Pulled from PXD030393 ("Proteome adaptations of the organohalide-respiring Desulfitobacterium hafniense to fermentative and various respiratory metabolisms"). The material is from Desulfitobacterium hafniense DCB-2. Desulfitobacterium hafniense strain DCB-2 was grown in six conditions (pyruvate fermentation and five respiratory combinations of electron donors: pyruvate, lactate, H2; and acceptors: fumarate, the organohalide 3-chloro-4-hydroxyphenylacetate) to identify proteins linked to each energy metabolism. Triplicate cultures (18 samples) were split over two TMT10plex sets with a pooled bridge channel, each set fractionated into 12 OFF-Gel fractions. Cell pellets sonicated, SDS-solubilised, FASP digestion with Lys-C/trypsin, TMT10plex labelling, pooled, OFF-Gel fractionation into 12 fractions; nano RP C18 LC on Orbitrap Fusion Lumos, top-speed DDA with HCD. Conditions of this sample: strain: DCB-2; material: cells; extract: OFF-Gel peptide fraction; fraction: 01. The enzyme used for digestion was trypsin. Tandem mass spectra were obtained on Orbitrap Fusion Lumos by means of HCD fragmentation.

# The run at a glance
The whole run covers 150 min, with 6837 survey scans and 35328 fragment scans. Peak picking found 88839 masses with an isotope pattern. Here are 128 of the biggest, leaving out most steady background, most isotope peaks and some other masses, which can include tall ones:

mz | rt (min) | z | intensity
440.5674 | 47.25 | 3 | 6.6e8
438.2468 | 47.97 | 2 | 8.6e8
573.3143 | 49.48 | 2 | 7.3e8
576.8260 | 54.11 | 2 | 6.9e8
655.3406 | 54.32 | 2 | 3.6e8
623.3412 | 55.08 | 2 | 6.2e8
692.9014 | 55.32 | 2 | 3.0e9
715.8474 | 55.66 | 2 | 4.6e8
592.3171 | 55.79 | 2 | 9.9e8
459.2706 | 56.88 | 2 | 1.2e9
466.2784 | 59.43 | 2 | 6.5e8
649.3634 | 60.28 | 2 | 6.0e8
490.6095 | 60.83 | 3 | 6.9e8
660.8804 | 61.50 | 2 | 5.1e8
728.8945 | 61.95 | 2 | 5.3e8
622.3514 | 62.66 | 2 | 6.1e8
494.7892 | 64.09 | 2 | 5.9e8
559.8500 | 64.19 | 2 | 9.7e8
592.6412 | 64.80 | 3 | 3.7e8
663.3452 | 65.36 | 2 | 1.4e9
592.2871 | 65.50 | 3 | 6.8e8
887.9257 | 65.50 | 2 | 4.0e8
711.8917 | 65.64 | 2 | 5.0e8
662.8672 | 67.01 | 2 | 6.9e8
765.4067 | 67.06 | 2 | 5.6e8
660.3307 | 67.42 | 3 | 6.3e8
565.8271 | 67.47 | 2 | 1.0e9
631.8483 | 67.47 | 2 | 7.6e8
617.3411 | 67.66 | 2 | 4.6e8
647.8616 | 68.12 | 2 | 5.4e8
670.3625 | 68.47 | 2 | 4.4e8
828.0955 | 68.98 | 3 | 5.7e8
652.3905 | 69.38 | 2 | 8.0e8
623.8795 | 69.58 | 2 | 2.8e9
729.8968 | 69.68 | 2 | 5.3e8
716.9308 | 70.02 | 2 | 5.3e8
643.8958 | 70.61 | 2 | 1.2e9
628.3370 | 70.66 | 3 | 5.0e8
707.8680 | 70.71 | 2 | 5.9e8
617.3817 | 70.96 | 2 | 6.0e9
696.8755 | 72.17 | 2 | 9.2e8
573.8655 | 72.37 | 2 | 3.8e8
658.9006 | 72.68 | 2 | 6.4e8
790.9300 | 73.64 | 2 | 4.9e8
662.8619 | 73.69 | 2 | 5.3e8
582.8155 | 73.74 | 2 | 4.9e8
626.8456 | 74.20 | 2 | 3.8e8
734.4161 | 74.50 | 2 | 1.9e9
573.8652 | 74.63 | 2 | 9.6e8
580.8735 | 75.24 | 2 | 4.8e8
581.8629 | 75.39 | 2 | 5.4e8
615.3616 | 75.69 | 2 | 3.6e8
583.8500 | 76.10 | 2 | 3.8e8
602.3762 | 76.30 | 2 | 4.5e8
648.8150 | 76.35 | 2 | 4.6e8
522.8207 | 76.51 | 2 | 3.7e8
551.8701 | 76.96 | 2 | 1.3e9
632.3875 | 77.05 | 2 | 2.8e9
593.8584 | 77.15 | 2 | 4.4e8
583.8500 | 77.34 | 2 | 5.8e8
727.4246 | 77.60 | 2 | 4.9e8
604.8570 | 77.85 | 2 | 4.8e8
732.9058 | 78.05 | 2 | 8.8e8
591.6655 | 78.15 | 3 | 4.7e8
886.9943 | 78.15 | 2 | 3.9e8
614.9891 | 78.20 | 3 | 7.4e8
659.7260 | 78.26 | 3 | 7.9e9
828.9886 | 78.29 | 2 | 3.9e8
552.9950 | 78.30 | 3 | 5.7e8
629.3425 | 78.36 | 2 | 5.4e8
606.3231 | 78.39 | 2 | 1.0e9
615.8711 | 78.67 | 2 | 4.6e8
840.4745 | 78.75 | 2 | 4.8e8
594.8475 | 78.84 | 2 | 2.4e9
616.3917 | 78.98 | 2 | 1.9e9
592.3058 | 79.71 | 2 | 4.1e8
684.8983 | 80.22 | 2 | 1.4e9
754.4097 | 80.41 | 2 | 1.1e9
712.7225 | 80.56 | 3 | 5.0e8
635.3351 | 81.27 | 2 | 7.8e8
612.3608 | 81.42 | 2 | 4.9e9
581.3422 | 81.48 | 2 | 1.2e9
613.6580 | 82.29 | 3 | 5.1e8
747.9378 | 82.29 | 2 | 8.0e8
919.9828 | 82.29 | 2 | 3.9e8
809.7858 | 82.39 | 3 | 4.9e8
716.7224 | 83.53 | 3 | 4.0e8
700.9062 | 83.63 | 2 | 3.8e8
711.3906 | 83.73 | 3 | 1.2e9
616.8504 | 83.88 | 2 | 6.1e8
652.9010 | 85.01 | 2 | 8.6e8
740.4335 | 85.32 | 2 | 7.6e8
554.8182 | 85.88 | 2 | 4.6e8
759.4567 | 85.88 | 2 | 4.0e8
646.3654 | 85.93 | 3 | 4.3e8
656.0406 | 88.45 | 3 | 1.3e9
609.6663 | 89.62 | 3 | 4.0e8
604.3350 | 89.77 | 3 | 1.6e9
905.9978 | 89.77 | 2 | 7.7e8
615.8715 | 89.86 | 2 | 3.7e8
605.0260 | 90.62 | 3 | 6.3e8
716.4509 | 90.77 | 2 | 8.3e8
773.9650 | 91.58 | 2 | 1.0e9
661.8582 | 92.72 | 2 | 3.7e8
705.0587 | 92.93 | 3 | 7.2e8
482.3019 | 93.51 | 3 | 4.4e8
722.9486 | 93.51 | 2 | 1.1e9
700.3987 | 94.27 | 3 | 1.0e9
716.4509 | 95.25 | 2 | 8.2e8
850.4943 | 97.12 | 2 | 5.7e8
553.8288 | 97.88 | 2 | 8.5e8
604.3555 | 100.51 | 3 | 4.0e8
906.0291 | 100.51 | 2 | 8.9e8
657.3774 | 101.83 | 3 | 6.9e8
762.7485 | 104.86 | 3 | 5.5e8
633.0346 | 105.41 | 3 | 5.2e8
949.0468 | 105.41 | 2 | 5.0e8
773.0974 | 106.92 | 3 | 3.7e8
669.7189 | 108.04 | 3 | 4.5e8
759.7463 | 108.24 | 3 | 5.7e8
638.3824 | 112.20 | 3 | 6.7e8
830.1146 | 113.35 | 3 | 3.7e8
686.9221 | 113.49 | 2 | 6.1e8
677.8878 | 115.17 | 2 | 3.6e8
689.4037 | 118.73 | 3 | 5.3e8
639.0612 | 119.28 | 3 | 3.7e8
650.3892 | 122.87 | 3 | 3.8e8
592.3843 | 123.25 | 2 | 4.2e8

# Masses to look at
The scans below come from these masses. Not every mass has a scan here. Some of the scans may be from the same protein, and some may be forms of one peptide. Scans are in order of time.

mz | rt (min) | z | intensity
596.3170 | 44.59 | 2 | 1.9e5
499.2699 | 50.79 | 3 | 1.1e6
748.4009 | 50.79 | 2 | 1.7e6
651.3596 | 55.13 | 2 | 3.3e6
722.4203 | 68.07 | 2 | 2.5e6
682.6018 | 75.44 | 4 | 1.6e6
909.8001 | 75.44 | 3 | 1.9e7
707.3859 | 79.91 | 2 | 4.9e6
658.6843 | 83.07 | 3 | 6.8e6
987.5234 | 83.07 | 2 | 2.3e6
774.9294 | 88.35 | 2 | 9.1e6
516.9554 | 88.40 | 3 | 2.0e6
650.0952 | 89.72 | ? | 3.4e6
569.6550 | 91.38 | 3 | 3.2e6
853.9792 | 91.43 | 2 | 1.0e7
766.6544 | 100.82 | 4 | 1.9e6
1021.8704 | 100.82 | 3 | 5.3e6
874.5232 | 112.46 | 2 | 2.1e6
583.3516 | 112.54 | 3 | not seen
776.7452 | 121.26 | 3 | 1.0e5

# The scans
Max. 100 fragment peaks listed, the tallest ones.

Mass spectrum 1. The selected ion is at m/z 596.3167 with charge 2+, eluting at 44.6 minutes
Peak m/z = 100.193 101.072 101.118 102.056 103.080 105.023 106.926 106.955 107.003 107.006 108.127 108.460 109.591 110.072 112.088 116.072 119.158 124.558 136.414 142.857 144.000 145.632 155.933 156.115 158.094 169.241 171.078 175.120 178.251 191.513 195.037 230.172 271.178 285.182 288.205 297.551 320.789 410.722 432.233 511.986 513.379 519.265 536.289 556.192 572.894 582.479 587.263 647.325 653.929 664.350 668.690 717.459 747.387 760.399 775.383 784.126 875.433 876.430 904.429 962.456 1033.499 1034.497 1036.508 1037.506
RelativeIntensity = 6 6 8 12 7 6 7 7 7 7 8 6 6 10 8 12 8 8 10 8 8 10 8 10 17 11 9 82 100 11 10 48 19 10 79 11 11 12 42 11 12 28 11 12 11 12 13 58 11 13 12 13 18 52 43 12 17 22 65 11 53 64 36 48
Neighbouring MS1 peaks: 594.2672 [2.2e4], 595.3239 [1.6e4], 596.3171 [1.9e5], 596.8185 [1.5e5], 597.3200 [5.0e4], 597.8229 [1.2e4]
Matches:
  (tmt)-SDSQQELR: firm, 99%
From: Cobyrinic acid ac-diamide synthase (Dhaf_4132, B8FTP9)
Peak annotations: y1 = 175.120 | y2 = 288.205 | y6 = 760.399 | y7 = 875.433 | b2 = 432.233 | b3 = 519.265 | b4 = 647.325 | b5 = 775.383 | b6 = 904.429 | y1-NH3 = 158.094 | y2-NH3 = 271.178 | a5 = 747.387 | a6 = 876.430 | imm Q = 101.072 | imm E = 102.056 | imm R-NH3 = 112.088 | tag ion = 230.172

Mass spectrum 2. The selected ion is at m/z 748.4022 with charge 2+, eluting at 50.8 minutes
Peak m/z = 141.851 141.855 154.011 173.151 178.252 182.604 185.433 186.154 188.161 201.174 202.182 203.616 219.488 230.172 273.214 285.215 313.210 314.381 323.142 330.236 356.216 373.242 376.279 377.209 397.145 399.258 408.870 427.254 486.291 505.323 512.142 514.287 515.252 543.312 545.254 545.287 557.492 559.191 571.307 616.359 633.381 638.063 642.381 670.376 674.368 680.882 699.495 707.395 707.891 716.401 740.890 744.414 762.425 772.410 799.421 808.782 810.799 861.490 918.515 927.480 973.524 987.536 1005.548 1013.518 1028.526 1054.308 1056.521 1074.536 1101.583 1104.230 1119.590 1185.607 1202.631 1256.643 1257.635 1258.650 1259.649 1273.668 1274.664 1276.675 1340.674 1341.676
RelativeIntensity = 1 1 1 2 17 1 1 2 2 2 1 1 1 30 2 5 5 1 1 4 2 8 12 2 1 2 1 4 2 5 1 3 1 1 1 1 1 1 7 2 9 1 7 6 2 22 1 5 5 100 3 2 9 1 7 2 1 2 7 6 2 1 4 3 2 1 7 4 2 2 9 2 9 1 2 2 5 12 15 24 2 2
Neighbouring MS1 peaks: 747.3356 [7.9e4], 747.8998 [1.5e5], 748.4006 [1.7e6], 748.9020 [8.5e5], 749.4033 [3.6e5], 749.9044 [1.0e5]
Matches:
  (tmt)-M(ox)NSGVEQEK(tmt): good, 90%
From: Cytochrome c nitrate reductase, small subunit (Dhaf_4235, B8FUH2)
Peak annotations: y1 = 376.279 | y2 = 505.323 | y3 = 633.381 | y4 = 762.425 | y5 = 861.490 | y6 = 918.515 | y7 = 1005.548 | y8 = 1119.590 | b1 = 377.209 | y3-NH3 = 616.359 | y4-H2O = 744.414 | y7-H2O = 987.536 | y8-H2O = 1101.583 | b2-CH4SO = 427.254 | b3-CH4SO = 514.287 | b4-CH4SO = 571.307 | b5-CH4SO = 670.376 | b6-CH4SO = 799.421 | b7-CH4SO = 927.480 | b8-CH4SO = 1056.521 | precursor-CH4SO++ = 716.401 | tag ion = 230.172

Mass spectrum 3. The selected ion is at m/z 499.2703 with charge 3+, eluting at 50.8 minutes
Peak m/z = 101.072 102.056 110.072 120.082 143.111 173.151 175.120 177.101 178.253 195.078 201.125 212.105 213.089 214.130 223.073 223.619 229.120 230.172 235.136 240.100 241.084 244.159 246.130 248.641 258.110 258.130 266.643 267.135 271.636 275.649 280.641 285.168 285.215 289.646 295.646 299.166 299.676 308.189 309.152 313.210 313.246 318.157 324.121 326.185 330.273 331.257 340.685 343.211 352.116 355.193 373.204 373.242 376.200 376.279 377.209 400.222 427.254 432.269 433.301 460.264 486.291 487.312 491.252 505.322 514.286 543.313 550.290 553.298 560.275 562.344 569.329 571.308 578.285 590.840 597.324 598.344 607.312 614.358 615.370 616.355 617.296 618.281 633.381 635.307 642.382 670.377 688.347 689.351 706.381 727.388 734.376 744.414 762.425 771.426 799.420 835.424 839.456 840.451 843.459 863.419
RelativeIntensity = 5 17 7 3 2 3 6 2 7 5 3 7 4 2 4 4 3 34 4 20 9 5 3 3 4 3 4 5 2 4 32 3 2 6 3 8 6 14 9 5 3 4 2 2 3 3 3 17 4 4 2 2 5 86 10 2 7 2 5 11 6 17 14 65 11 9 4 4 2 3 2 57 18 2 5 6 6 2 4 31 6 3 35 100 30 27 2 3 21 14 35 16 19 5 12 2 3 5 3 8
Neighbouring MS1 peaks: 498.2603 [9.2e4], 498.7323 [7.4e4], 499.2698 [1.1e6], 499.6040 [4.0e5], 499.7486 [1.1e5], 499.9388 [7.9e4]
Same neutral mass as scan 2, at another charge and at about the same time. Recurring here: scan 2's b1, y1, y2, y3 and y4.
Matches:
  (tmt)-M(ox)NSGVEQEK(tmt): firm, 99%
From: Cytochrome c nitrate reductase, small subunit (Dhaf_4235, B8FUH2)
Peak annotations: y1 = 376.279 | y2 = 505.322 | y3 = 633.381 | y4 = 762.425 | b1 = 377.209 | b2 = 491.252 | b3 = 578.285 | b4 = 635.307 | b5 = 734.376 | b6 = 863.419 | y2-H2O = 487.312 | y2-H2O++ = 244.159 | y3-H2O = 615.370 | y3-NH3 = 616.355 | y3-H2O++ = 308.189 | y4-H2O = 744.414 | y4-NH3++ = 373.204 | b2-CH4SO = 427.254 | b3-CH4SO = 514.286 | b3-H2O = 560.275 | b4-CH4SO = 571.308 | b4-H2O = 617.296 | b4-NH3 = 618.281 | b5-CH4SO = 670.377 | b6-CH4SO = 799.420 | a3 = 550.290 | a4 = 607.312 | a5 = 706.381 | a6 = 835.424 | int VE-CO = 201.125 | int VE = 229.120 | int EQ-H2O = 240.100 | int EQ = 258.110 | imm Q = 101.072 | imm E = 102.056 | tag ion = 230.172

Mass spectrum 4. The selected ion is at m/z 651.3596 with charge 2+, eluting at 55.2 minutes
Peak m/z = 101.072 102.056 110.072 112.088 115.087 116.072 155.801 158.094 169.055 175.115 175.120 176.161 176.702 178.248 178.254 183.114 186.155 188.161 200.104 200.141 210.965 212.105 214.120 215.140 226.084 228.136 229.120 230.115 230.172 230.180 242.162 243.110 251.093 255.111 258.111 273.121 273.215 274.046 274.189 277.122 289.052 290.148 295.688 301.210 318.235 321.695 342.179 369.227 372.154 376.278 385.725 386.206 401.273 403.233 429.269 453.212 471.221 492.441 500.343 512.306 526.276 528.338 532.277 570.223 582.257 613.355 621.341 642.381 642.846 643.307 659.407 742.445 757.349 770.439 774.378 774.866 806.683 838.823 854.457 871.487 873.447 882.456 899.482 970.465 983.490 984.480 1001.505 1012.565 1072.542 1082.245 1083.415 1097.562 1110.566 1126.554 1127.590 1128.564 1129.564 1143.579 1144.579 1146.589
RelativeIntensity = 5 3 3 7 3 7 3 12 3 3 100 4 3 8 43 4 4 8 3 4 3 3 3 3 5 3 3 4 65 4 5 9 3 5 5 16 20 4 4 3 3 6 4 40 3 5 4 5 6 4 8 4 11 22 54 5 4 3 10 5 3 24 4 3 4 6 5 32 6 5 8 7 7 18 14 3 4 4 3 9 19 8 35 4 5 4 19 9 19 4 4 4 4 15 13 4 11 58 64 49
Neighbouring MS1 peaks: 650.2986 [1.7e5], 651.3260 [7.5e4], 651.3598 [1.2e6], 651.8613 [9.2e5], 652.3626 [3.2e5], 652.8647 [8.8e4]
Matches:
  (tmt)-AQVNQEIDR: firm, 99%
From: Uroporphyrinogen-III decarboxylase-like protein (Dhaf_2125, B8FS23)
Peak annotations: y1 = 175.120 | y2 = 290.148 | y3 = 403.233 | y4 = 532.277 | y6 = 774.378 | y7 = 873.447 | y8 = 1001.505 | b1 = 301.210 | b2 = 429.269 | b3 = 528.338 | b4 = 642.381 | b5 = 770.439 | b6 = 899.482 | b7 = 1012.565 | b8 = 1127.590 | y1-NH3 = 158.094 | y2-NH3 = 273.121 | y3-NH3 = 386.206 | y5-NH3 = 643.307 | y6-NH3 = 757.349 | y8-H2O = 983.490 | y8-NH3 = 984.480 | b6-NH3 = 882.456 | b8-NH3 = 1110.566 | a1 = 273.215 | a2 = 401.273 | a3 = 500.343 | a5 = 742.445 | a6 = 871.487 | precursor-NH3++ = 642.846 | int QV-CO = 200.141 | int VN = 214.120 | int QV = 228.136 | int ID = 229.120 | int QE-CO = 230.115 | int NQ = 243.110 | int QE = 258.111 | int QVN = 342.179 | int NQE = 372.154 | int VNQE = 471.221 | imm Q = 101.072 | imm E = 102.056 | imm R-NH3 = 112.088 | tag ion = 230.172

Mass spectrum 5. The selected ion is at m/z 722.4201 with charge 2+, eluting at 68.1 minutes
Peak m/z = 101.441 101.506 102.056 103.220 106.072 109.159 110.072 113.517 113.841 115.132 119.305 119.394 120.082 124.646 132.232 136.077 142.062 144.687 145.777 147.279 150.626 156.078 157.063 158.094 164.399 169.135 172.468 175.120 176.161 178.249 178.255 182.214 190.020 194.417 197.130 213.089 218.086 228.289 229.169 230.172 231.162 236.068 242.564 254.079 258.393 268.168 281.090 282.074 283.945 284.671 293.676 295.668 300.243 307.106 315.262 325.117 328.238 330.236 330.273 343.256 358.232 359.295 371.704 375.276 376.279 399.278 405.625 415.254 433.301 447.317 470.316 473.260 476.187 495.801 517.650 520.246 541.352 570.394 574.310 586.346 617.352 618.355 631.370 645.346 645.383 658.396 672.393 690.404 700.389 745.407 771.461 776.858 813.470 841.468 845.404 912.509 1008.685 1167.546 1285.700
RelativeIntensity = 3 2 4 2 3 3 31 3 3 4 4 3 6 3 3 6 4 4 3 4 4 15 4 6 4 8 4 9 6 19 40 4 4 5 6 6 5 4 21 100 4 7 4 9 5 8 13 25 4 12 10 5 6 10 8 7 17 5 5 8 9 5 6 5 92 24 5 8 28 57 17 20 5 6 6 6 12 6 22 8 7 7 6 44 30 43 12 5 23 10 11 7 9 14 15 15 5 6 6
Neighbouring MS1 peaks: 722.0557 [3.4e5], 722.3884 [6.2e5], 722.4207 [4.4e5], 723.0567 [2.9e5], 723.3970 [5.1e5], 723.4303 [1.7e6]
Matches:
  (tmt)-IENNVPDGK(tmt): fair, 65%
  something unlisted: speculative, 35%
From: 4Fe-4S ferredoxin iron-sulfur binding domain protein (Dhaf_4783, B8FZ26), if the peptide is right
Peak annotations: y1 = 376.279 | y2 = 433.301 | y4 = 645.383 | b1 = 343.256 | b3 = 586.346 | b4 = 700.389 | y6-NH3 = 841.468 | a1 = 315.262 | a4 = 672.393 | imm E = 102.056 | tag ion = 230.172

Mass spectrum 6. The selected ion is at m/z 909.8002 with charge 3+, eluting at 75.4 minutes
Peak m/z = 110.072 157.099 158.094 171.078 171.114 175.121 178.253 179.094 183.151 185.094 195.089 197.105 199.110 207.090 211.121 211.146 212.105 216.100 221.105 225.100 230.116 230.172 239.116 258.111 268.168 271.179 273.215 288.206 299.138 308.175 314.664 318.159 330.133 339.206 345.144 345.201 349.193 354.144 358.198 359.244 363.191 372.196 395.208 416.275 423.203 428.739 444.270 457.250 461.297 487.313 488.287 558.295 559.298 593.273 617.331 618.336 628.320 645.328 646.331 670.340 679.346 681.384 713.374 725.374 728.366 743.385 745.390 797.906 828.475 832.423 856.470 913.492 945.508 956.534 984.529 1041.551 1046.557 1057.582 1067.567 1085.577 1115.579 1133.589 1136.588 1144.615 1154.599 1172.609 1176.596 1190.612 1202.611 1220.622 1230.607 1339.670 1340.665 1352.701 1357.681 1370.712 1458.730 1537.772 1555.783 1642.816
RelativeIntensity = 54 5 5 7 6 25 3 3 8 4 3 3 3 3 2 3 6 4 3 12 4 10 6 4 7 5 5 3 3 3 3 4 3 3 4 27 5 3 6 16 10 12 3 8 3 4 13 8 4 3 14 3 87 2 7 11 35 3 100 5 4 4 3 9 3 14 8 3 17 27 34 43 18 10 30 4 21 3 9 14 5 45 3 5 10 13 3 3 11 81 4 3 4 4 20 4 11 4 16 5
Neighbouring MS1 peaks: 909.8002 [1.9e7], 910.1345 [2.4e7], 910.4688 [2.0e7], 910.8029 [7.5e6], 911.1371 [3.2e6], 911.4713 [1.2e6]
Matches:
  (tmt)-DVDSPIGATSPTHSSTLSQEEALR: firm, 99%
From: Prokaryotic membrane lipoprotein lipid attachment site profile (Dhaf_0273, B8G0S2)
Peak annotations: y1 = 175.121 | y2 = 288.206 | y3 = 359.244 | y4 = 488.287 | y5 = 617.331 | y6 = 745.390 | y7 = 832.423 | y8 = 945.508 | y9 = 1046.557 | y10 = 1133.589 | y11 = 1220.622 | y12 = 1357.681 | y12++ = 679.346 | y13 = 1458.730 | y14 = 1555.783 | y15 = 1642.816 | b1 = 345.201 | b2 = 444.270 | b3 = 559.298 | b4 = 646.331 | b5 = 743.385 | b6 = 856.470 | b7 = 913.492 | b8 = 984.529 | b9 = 1085.577 | b10 = 1172.609 | b12 = 1370.712 | b14++ = 797.906 | y1-NH3 = 158.094 | y2-NH3 = 271.179 | y6-NH3 = 728.366 | y10-H2O = 1115.579 | y10-H2O++ = 558.295 | y11-H2O = 1202.611 | y12-H2O = 1339.670 | y12-NH3 = 1340.665 | y12-H2O++ = 670.340 | y14-H2O = 1537.772 | b4-H2O = 628.320 | b5-H2O = 725.374 | b9-H2O = 1067.567 | b10-H2O = 1154.599 | b12-H2O = 1352.701 | a2 = 416.275 | a4 = 618.336 | a6 = 828.475 | a8 = 956.534 | a9 = 1057.582 | a10 = 1144.615 | int SP-CO = 157.099 | int IG = 171.114 | int PI-CO = 183.151 | int SP = 185.094 | int HS-CO = 197.105 | int PT = 199.110 | int HS-H2O = 207.090 | int TH-CO = 211.121 | int PI = 211.146 | int GAT-H2O = 212.105 | int SQ = 216.100 | int TH-H2O = 221.105 | int HS = 225.100 | int GAT = 230.116 | int TH = 239.116 | int QE = 258.111 | int PIG = 268.168 | int EEA = 330.133 | int PIGA = 339.206 | int SQE = 345.144 | int SPTH = 423.203 | imm H = 110.072 | tag ion = 230.172

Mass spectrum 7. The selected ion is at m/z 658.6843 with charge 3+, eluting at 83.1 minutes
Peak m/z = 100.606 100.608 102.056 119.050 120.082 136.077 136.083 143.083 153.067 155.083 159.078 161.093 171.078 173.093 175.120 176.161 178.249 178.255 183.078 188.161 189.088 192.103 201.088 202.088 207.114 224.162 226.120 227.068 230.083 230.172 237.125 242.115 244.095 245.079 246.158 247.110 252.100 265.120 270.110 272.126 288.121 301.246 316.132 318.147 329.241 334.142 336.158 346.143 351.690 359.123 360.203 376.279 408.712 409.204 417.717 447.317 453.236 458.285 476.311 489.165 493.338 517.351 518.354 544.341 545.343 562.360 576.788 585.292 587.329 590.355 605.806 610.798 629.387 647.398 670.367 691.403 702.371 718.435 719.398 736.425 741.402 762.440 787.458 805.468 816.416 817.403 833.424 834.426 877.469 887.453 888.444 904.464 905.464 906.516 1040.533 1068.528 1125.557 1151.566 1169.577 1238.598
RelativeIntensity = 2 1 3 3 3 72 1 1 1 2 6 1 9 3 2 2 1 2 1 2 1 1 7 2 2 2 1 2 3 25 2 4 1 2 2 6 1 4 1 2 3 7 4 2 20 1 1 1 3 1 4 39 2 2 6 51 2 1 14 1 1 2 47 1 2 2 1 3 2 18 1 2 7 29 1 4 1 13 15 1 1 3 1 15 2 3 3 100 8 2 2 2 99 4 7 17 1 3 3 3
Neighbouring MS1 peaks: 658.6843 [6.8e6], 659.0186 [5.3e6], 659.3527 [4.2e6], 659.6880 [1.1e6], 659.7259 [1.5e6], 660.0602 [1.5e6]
Matches:
  (tmt)-VFNEDAYTSAEAAK(tmt): firm, 99%
From: Prokaryotic membrane lipoprotein lipid attachment site profile (Dhaf_0273, B8G0S2)
Peak annotations: y1 = 376.279 | y2 = 447.317 | y2++ = 224.162 | y3 = 518.354 | y4 = 647.398 | y5 = 718.435 | y6 = 805.468 | y7 = 906.516 | b1 = 329.241 | b2 = 476.311 | b3 = 590.355 | b4 = 719.398 | b5 = 834.426 | b6 = 905.464 | b7 = 1068.528 | b8 = 1169.577 | y4-H2O = 629.387 | y6-H2O = 787.458 | b4-NH3 = 702.371 | b5-H2O = 816.416 | b5-NH3 = 817.403 | b6-H2O = 887.453 | b6-NH3 = 888.444 | b8-H2O = 1151.566 | b9-H2O = 1238.598 | a1 = 301.246 | a3 = 562.360 | a4 = 691.403 | a6 = 877.469 | a7 = 1040.533 | int AA = 143.083 | int SA = 159.078 | int TS-CO = 161.093 | int TS-H2O = 171.078 | int AE-CO = 173.093 | int AE-H2O = 183.078 | int TS = 189.088 | int AE = 201.088 | int ED-H2O = 227.068 | int YT-CO = 237.125 | int NE = 244.095 | int ED = 245.079 | int YT-H2O = 247.110 | int YT = 265.120 | int SAE-H2O = 270.110 | int AEA = 272.126 | int SAE = 288.121 | int AYT-H2O = 318.147 | int AYT = 336.158 | int NED = 359.123 | imm E = 102.056 | imm F = 120.082 | imm Y = 136.077 | tag ion = 230.172

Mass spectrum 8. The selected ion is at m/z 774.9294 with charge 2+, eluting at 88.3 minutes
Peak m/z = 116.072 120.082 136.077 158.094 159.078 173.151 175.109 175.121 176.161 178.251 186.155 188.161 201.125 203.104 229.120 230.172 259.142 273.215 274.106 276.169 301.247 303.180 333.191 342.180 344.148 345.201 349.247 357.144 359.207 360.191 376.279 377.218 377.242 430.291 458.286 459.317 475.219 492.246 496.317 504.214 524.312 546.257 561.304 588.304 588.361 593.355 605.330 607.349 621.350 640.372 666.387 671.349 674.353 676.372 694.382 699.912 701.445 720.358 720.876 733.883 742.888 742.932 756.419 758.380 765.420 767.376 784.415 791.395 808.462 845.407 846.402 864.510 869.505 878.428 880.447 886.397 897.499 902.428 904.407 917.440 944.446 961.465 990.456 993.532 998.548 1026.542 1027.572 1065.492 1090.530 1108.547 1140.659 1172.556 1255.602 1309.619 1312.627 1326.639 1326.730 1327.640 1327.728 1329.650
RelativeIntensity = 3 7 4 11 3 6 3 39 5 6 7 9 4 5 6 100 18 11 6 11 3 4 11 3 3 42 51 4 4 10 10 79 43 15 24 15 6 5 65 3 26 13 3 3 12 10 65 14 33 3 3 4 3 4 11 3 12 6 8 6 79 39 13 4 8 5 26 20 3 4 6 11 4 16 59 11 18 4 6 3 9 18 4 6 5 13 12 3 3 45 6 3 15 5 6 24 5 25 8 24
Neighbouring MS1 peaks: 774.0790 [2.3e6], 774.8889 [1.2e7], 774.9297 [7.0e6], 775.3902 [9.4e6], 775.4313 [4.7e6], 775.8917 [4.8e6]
Matches:
  (tmt)-DIYYLEM(ox)K(tmt): good, 90%
From: Prokaryotic membrane lipoprotein lipid attachment site profile (Dhaf_0273, B8G0S2)
Peak annotations: y1 = 376.279 | b1 = 345.201 | b2 = 458.286 | b3 = 621.350 | b4 = 784.415 | b5 = 897.499 | b6 = 1026.542 | y2-CH4SO = 459.317 | y3-CH4SO = 588.361 | y4-CH4SO = 701.445 | y5-CH4SO = 864.510 | y6-CH4SO = 1027.572 | y7-CH4SO = 1140.659 | a2 = 430.291 | a3 = 593.355 | a4 = 756.419 | a5 = 869.505 | a6 = 998.548 | precursor-CH4SO++ = 742.932 | imm Y = 136.077 | tag ion = 230.172
Apparently also in the isolation window: (tmt)-FFM(ox)SADLDTTR/2 at m/z 774.89, with y1 = 175.121 | y2 = 276.169 | y3 = 377.218 | y4 = 492.246 | b2 = 524.312 | y5 = 605.330 | b3 = 671.349 | y6 = 720.358 | b4 = 758.380 | y7 = 791.395 | y8 = 878.428 | b6 = 944.446 | b8 = 1172.556

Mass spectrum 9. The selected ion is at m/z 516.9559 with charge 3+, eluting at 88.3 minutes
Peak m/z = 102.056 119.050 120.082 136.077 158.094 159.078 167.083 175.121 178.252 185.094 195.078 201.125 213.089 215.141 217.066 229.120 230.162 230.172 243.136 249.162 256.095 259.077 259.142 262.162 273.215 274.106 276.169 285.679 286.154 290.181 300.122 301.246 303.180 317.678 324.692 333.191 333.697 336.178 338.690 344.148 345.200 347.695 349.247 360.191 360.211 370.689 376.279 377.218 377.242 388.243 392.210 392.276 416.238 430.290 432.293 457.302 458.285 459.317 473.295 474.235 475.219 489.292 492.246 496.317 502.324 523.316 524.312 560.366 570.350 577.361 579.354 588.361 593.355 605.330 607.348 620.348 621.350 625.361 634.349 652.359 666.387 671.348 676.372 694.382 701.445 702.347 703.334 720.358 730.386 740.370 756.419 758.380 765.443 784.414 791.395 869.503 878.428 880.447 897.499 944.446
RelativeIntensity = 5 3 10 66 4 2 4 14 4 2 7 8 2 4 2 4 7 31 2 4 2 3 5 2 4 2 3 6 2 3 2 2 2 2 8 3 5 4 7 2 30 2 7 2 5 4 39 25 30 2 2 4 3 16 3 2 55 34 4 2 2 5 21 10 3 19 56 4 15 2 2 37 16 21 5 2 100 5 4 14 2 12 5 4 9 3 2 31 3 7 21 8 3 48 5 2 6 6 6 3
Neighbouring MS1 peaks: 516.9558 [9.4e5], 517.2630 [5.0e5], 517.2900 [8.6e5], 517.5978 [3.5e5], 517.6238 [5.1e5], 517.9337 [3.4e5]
Same neutral mass as scan 8, in a different charge state and at about the same time. The peaks in common include that scan's b1, b2, b3, b4, b5 and y1.
Matches:
  (tmt)-DIYYLEM(ox)K(tmt): firm, 99%
From: Prokaryotic membrane lipoprotein lipid attachment site profile (Dhaf_0273, B8G0S2)
Peak annotations: y1 = 376.279 | y2 = 523.316 | y2++ = 262.162 | y3 = 652.359 | y4 = 765.443 | b1 = 345.200 | b2 = 458.285 | b3 = 621.350 | b4 = 784.414 | b5 = 897.499 | y2-CH4SO = 459.317 | y2-CH4SO++ = 230.162 | y3-CH4SO = 588.361 | y3-H2O = 634.349 | y3-H2O++ = 317.678 | y4-CH4SO = 701.445 | a2 = 430.290 | a3 = 593.355 | a4 = 756.419 | a5 = 869.503 | imm E = 102.056 | imm Y = 136.077 | tag ion = 230.172

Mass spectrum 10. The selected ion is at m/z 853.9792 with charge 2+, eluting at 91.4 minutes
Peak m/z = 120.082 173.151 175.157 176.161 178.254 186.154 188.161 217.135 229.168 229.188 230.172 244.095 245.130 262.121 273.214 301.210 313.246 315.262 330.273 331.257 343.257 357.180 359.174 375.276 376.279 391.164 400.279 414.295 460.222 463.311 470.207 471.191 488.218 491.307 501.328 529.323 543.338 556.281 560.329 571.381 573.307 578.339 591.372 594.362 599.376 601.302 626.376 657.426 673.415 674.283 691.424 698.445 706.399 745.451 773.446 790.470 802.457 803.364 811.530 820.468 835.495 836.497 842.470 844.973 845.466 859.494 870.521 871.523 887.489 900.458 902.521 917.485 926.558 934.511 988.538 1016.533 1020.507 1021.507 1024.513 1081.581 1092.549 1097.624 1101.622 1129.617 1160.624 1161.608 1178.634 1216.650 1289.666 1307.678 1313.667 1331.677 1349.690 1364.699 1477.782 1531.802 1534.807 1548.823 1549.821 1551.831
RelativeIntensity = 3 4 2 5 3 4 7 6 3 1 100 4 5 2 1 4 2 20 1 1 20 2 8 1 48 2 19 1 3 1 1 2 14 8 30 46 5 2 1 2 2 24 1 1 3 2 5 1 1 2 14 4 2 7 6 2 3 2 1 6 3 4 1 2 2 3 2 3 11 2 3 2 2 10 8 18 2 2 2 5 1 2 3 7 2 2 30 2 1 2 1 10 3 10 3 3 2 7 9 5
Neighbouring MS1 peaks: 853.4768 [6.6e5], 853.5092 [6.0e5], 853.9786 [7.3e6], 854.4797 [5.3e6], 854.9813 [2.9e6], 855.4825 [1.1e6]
Matches:
  (tmt)-IGEPFNEISDK(tmt): firm, 99%
From: Prokaryotic membrane lipoprotein lipid attachment site profile (Dhaf_0273, B8G0S2)
Peak annotations: y1 = 376.279 | y2 = 491.307 | y3 = 578.339 | y4 = 691.424 | y5 = 820.468 | y6 = 934.511 | y7 = 1081.581 | y8 = 1178.634 | y9 = 1307.678 | y10 = 1364.699 | b1 = 343.257 | b2 = 400.279 | b3 = 529.323 | b4 = 626.376 | b5 = 773.446 | b6 = 887.489 | b7 = 1016.533 | b8 = 1129.617 | b9 = 1216.650 | b10 = 1331.677 | y3-H2O = 560.329 | y4-H2O = 673.415 | y5-H2O = 802.457 | y6-NH3 = 917.485 | y8-H2O = 1160.624 | y8-NH3 = 1161.608 | y9-H2O = 1289.666 | b10-H2O = 1313.667 | a1 = 315.262 | a3 = 501.328 | a5 = 745.451 | a6 = 859.494 | a7 = 988.538 | a8 = 1101.622 | precursor-H2O++ = 844.973 | precursor-NH3++ = 845.466 | int PF-CO = 217.135 | int NE = 244.095 | int PF = 245.130 | int FN = 262.121 | int NEI = 357.180 | int PFN = 359.174 | int FNE = 391.164 | int EPFN = 488.218 | int PFNEI = 601.302 | imm F = 120.082 | tag ion = 230.172

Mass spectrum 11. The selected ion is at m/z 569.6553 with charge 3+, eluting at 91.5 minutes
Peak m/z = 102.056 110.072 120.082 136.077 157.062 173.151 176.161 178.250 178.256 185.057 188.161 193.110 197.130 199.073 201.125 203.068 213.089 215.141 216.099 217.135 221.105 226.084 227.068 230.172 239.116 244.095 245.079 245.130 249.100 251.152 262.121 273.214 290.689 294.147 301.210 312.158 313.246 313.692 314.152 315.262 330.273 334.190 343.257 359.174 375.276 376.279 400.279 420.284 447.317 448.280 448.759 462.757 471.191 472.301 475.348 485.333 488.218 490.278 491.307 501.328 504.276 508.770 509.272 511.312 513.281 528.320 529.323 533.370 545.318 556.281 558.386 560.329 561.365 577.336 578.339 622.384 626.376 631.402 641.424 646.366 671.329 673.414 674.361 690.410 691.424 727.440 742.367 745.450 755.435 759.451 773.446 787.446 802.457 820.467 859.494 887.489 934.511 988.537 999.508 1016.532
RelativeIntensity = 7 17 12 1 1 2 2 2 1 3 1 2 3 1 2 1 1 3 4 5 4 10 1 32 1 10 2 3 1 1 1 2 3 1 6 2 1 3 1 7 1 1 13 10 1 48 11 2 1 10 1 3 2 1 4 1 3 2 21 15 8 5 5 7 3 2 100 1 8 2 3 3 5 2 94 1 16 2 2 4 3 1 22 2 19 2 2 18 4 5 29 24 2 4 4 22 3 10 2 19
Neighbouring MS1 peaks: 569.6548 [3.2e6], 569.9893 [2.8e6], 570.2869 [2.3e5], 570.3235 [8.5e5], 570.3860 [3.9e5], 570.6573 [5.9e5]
The same neutral mass as scan 10, at another charge and at about the same time. Recurring here: that scan's b6, b7, y1, y2, y3, y4, y5 and y6.
Matches:
  (tmt)-IGEPFNEISDK(tmt): firm, 99%
From: Prokaryotic membrane lipoprotein lipid attachment site profile (Dhaf_0273, B8G0S2)
Peak annotations: y1 = 376.279 | y2 = 491.307 | y3 = 578.339 | y4 = 691.424 | y5 = 820.467 | y6 = 934.511 | b1 = 343.257 | b2 = 400.279 | b3 = 529.323 | b4 = 626.376 | b5 = 773.446 | b6 = 887.489 | b7 = 1016.532 | y3-H2O = 560.329 | y4-H2O = 673.414 | y5-H2O = 802.457 | b3-H2O = 511.312 | b5-H2O = 755.435 | b7-NH3 = 999.508 | a1 = 315.262 | a3 = 501.328 | a5 = 745.450 | a6 = 859.494 | a7 = 988.537 | int SD-H2O = 185.057 | int IS = 201.125 | int SD = 203.068 | int NE-CO = 216.099 | int PF-CO = 217.135 | int NE-H2O = 226.084 | int NE = 244.095 | int PF = 245.130 | int FN = 262.121 | int PFN = 359.174 | int EPFN = 488.218 | imm E = 102.056 | imm F = 120.082 | tag ion = 230.172

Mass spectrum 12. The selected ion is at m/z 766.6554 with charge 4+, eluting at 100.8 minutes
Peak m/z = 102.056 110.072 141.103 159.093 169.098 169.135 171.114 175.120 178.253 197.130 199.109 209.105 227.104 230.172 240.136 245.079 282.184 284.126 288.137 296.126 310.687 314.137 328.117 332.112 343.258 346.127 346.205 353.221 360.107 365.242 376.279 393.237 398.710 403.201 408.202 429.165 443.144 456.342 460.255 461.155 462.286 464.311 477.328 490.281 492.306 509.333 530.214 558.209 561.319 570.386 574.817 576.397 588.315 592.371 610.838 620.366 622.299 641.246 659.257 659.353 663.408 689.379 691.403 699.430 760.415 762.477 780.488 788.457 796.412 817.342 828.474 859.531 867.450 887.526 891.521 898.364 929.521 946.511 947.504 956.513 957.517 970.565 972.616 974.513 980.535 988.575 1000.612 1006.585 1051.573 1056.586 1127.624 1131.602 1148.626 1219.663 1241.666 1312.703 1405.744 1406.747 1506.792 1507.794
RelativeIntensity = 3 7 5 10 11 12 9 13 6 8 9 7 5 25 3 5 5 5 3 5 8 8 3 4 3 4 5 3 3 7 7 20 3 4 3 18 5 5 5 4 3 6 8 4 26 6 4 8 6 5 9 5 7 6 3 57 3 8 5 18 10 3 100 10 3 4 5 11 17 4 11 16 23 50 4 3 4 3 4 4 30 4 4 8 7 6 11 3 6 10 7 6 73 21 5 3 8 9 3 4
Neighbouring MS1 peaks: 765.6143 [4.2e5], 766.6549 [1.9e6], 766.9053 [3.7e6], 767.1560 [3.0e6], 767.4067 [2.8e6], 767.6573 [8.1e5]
Matches:
  (tmt)-YVQAPVIPTDDETWAPAIAHAQAVDR: firm, 99%
From: Uroporphyrinogen-III decarboxylase-like protein (Dhaf_2125, B8FS23)
Peak annotations: y1 = 175.120 | y4 = 460.255 | y5 = 588.315 | y6 = 659.353 | y7 = 796.412 | y7++ = 398.710 | y8 = 867.450 | y9 = 980.535 | y10 = 1051.573 | y11 = 1148.626 | y11++ = 574.817 | y12 = 1219.663 | y13 = 1405.744 | y14 = 1506.792 | b1 = 393.237 | b2 = 492.306 | b3 = 620.366 | b4 = 691.403 | b5 = 788.457 | b6 = 887.526 | b7 = 1000.612 | y11-NH3 = 1131.602 | a1 = 365.242 | a2 = 464.311 | a3 = 592.371 | a4 = 663.408 | a6 = 859.531 | a7 = 972.616 | int AP-CO = 141.103 | int AP = 169.098 | int PV-CO = 169.135 | int AV = 171.114 | int PV = 197.130 | int PT = 199.109 | int AH = 209.105 | int APA = 240.136 | int DE = 245.079 | int PAI = 282.184 | int TW = 288.137 | int PTD-H2O = 296.126 | int PTD = 314.137 | int DET-H2O = 328.117 | int TDD = 332.112 | int DET = 346.127 | int APAI = 353.221 | int DDE = 360.107 | int AHAQ = 408.202 | int PTDD = 429.165 | int TDDE = 461.155 | int PAIAH = 490.281 | int PTDDE = 558.209 | int PAIAHA = 561.319 | int PTDDET = 659.257 | imm E = 102.056 | imm H = 110.072 | imm W = 159.093 | tag ion = 230.172 | y13 iso1 = 1406.747 | y14 iso1 = 1507.794

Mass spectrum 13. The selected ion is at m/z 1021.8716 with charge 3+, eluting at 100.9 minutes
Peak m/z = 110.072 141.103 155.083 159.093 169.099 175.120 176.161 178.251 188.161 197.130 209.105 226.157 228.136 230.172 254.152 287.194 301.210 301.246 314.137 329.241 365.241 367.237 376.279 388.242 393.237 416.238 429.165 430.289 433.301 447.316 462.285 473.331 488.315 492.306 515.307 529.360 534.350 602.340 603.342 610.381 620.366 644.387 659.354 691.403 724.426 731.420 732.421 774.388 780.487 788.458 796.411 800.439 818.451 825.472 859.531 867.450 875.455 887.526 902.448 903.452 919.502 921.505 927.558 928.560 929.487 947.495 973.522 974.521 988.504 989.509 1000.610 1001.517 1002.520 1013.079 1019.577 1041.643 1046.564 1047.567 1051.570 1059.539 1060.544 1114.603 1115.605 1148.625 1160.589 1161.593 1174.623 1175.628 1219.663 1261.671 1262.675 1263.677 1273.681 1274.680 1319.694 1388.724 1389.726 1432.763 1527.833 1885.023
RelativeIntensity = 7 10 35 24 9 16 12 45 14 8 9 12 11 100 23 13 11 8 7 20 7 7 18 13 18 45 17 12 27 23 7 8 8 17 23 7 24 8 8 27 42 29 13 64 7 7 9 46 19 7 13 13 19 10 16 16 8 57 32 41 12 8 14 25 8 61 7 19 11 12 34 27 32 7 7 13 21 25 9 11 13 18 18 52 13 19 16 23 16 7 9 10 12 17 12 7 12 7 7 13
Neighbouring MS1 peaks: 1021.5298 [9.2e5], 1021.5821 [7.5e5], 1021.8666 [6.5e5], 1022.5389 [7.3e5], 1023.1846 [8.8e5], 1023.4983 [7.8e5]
Same neutral mass as scan 12, in a different charge state and at about the same time. Shared peaks include that scan's b7, y1, y6, y7, y8, y10, y11 and y12.
Matches:
  (tmt)-YVQAPVIPTDDETWAPAIAHAQAVDR: firm, 99%
From: Uroporphyrinogen-III decarboxylase-like protein (Dhaf_2125, B8FS23)
Peak annotations: y1 = 175.120 | y6 = 659.354 | y7 = 796.411 | y8 = 867.450 | y10 = 1051.570 | y11 = 1148.625 | y12 = 1219.663 | b1 = 393.237 | b2 = 492.306 | b3 = 620.366 | b4 = 691.403 | b5 = 788.458 | b6 = 887.526 | b7 = 1000.610 | y13-NH3 = 1388.724 | b3-NH3 = 603.342 | a1 = 365.241 | a6 = 859.531 | int PTD = 314.137 | int PTDD = 429.165 | imm H = 110.072 | imm W = 159.093 | tag ion = 230.172

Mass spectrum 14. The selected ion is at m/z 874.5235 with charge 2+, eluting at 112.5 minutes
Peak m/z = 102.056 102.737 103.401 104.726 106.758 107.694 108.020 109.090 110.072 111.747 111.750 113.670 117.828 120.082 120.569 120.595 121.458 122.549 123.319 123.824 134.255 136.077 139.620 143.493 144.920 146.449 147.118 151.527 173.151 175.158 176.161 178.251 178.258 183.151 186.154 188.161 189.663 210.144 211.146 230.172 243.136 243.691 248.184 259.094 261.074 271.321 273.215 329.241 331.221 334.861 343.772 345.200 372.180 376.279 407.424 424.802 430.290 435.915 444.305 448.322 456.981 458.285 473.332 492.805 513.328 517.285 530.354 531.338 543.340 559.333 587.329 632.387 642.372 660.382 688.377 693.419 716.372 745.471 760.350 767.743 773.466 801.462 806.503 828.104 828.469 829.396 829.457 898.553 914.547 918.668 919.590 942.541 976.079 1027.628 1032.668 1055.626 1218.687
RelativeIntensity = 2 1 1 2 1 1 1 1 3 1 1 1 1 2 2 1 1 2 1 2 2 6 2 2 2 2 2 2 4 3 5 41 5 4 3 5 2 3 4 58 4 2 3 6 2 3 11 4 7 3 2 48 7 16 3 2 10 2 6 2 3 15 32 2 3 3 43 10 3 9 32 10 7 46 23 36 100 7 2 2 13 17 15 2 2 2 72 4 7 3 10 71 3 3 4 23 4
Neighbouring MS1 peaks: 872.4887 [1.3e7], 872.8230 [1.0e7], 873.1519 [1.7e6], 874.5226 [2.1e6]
Matches:
  (tmt)-DIEEILIYGPK(tmt): firm, 99%
From: Cobyrinic acid ac-diamide synthase (Dhaf_4132, B8FTP9)
Peak annotations: y1 = 376.279 | y2 = 473.332 | y3 = 530.354 | y4 = 693.419 | y5 = 806.503 | y6 = 919.590 | y7 = 1032.668 | b1 = 345.200 | b2 = 458.285 | b3 = 587.329 | b4 = 716.372 | b5 = 829.457 | b6 = 942.541 | b7 = 1055.626 | b8 = 1218.687 | y3-NH3 = 513.328 | a2 = 430.290 | a3 = 559.333 | a4 = 688.377 | a5 = 801.462 | a6 = 914.547 | a7 = 1027.628 | int IE = 243.136 | int EE = 259.094 | int IEE = 372.180 | imm E = 102.056 | imm Y = 136.077 | tag ion = 230.172

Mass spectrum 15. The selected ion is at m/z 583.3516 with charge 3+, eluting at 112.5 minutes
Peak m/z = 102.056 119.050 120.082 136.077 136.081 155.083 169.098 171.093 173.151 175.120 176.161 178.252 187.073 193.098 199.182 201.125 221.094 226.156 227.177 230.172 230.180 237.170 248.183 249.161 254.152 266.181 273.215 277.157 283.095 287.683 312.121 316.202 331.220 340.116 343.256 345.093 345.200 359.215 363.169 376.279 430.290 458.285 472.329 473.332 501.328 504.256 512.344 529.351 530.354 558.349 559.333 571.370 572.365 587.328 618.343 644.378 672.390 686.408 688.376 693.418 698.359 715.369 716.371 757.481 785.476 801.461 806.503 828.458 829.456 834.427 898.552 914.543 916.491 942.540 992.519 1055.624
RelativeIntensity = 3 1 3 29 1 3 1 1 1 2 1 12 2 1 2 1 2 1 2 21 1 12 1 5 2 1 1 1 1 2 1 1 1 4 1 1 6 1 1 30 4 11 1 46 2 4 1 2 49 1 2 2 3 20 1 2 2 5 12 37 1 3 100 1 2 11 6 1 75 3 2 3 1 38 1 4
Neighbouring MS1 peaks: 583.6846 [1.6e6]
Same neutral mass as scan 14, at another charge and at about the same time. The peaks in common include scan 14's b5, b6, b7, y1, y2, y3, y4 and y5.
Matches:
  (tmt)-DIEEILIYGPK(tmt): firm, 99%
From: Cobyrinic acid ac-diamide synthase (Dhaf_4132, B8FTP9)
Peak annotations: y1 = 376.279 | y2 = 473.332 | y2++ = 237.170 | y3 = 530.354 | y4 = 693.418 | y5 = 806.503 | b1 = 345.200 | b2 = 458.285 | b3 = 587.328 | b4 = 716.371 | b5 = 829.456 | b6 = 942.540 | b7 = 1055.624 | y3-H2O = 512.344 | b4-H2O = 698.359 | a2 = 430.290 | a3 = 559.333 | a4 = 688.376 | a5 = 801.461 | a6 = 914.543 | int GP = 155.083 | int YG-CO = 193.098 | int IL-CO = 199.182 | int YG = 221.094 | int IL = 227.177 | int IY-CO = 249.161 | int IY = 277.157 | imm E = 102.056 | imm Y = 136.077 | tag ion = 230.172

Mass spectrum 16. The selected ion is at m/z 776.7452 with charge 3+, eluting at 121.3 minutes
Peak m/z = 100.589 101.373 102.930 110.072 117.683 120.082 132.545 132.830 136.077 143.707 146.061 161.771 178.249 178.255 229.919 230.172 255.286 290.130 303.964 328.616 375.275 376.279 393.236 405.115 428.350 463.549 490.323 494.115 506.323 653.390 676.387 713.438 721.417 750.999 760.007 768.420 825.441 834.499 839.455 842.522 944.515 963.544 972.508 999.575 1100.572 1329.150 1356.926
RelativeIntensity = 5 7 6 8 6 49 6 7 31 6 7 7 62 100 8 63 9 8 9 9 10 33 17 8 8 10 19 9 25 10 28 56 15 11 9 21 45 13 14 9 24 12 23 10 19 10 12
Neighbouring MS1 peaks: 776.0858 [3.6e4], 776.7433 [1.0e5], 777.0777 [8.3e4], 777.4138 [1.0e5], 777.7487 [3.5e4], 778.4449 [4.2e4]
Matches:
  (tmt)-YLFDGFQIEFYGENK(tmt): firm, 99%
From: Prokaryotic membrane lipoprotein lipid attachment site profile (Dhaf_0273, B8G0S2)
Peak annotations: y1 = 376.279 | y2 = 490.323 | y4 = 676.387 | y5 = 839.455 | b1 = 393.236 | b2 = 506.323 | b3 = 653.390 | b4 = 768.420 | b5 = 825.441 | b6 = 972.508 | b7 = 1100.572 | a6 = 944.515 | imm F = 120.082 | imm Y = 136.077 | tag ion = 230.172

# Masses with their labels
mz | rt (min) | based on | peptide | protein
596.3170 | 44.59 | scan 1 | (tmt)-SDSQQELR | Cobyrinic acid ac-diamide synthase (B8FTP9)
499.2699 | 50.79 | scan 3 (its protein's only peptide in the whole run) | (tmt)-M(ox)NSGVEQEK(tmt) | Cytochrome c nitrate reductase, small subunit (B8FUH2) (rests on one peptide)
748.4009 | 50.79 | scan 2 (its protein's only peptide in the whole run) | (tmt)-M(ox)NSGVEQEK(tmt) | Cytochrome c nitrate reductase, small subunit (B8FUH2) (rests on one peptide)
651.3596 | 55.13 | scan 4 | (tmt)-AQVNQEIDR | Uroporphyrinogen-III decarboxylase-like protein (B8FS23)
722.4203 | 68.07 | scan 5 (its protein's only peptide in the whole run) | (tmt)-IENNVPDGK(tmt) (uncertain) | 4Fe-4S ferredoxin iron-sulfur binding domain protein (B8FZ26), if the peptide is right (rests on one peptide)
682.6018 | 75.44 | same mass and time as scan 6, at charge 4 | (tmt)-DVDSPIGATSPTHSSTLSQEEALR | Prokaryotic membrane lipoprotein lipid attachment site profile (B8G0S2)
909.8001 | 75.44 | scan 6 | (tmt)-DVDSPIGATSPTHSSTLSQEEALR | Prokaryotic membrane lipoprotein lipid attachment site profile (B8G0S2)
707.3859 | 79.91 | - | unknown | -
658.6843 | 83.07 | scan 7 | (tmt)-VFNEDAYTSAEAAK(tmt) | Prokaryotic membrane lipoprotein lipid attachment site profile (B8G0S2)
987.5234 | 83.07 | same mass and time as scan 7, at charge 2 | (tmt)-VFNEDAYTSAEAAK(tmt) | Prokaryotic membrane lipoprotein lipid attachment site profile (B8G0S2)
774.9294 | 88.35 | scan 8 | (tmt)-DIYYLEM(ox)K(tmt) | Prokaryotic membrane lipoprotein lipid attachment site profile (B8G0S2)
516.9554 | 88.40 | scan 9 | (tmt)-DIYYLEM(ox)K(tmt) | Prokaryotic membrane lipoprotein lipid attachment site profile (B8G0S2)
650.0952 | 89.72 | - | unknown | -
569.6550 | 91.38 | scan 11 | (tmt)-IGEPFNEISDK(tmt) | Prokaryotic membrane lipoprotein lipid attachment site profile (B8G0S2)
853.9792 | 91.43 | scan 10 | (tmt)-IGEPFNEISDK(tmt) | Prokaryotic membrane lipoprotein lipid attachment site profile (B8G0S2)
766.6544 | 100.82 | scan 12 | (tmt)-YVQAPVIPTDDETWAPAIAHAQAVDR | Uroporphyrinogen-III decarboxylase-like protein (B8FS23)
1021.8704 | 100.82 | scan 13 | (tmt)-YVQAPVIPTDDETWAPAIAHAQAVDR | Uroporphyrinogen-III decarboxylase-like protein (B8FS23)
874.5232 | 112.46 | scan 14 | (tmt)-DIEEILIYGPK(tmt) | Cobyrinic acid ac-diamide synthase (B8FTP9)
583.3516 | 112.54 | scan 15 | (tmt)-DIEEILIYGPK(tmt) | Cobyrinic acid ac-diamide synthase (B8FTP9)
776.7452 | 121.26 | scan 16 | (tmt)-YLFDGFQIEFYGENK(tmt) | Prokaryotic membrane lipoprotein lipid attachment site profile (B8G0S2)

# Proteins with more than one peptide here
- Scans 1, 14 and 15: 2 peptides of Cobyrinic acid ac-diamide synthase (Dhaf_4132, B8FTP9). These scans cover residues 23-30 and 94-104 of its 294 residues.
- Scans 4, 12 and 13: 2 peptides of Uroporphyrinogen-III decarboxylase-like protein (Dhaf_2125, B8FS23). These scans cover residues 84-109 and 313-321 of its 327 residues.
- Scans 6, 7, 8, 9, 10, 11 and 16: 5 peptides of Prokaryotic membrane lipoprotein lipid attachment site profile (Dhaf_0273, B8G0S2). These scans cover residues 24-47, 128-135, 149-162, 243-253 and 274-288 of its 301 residues.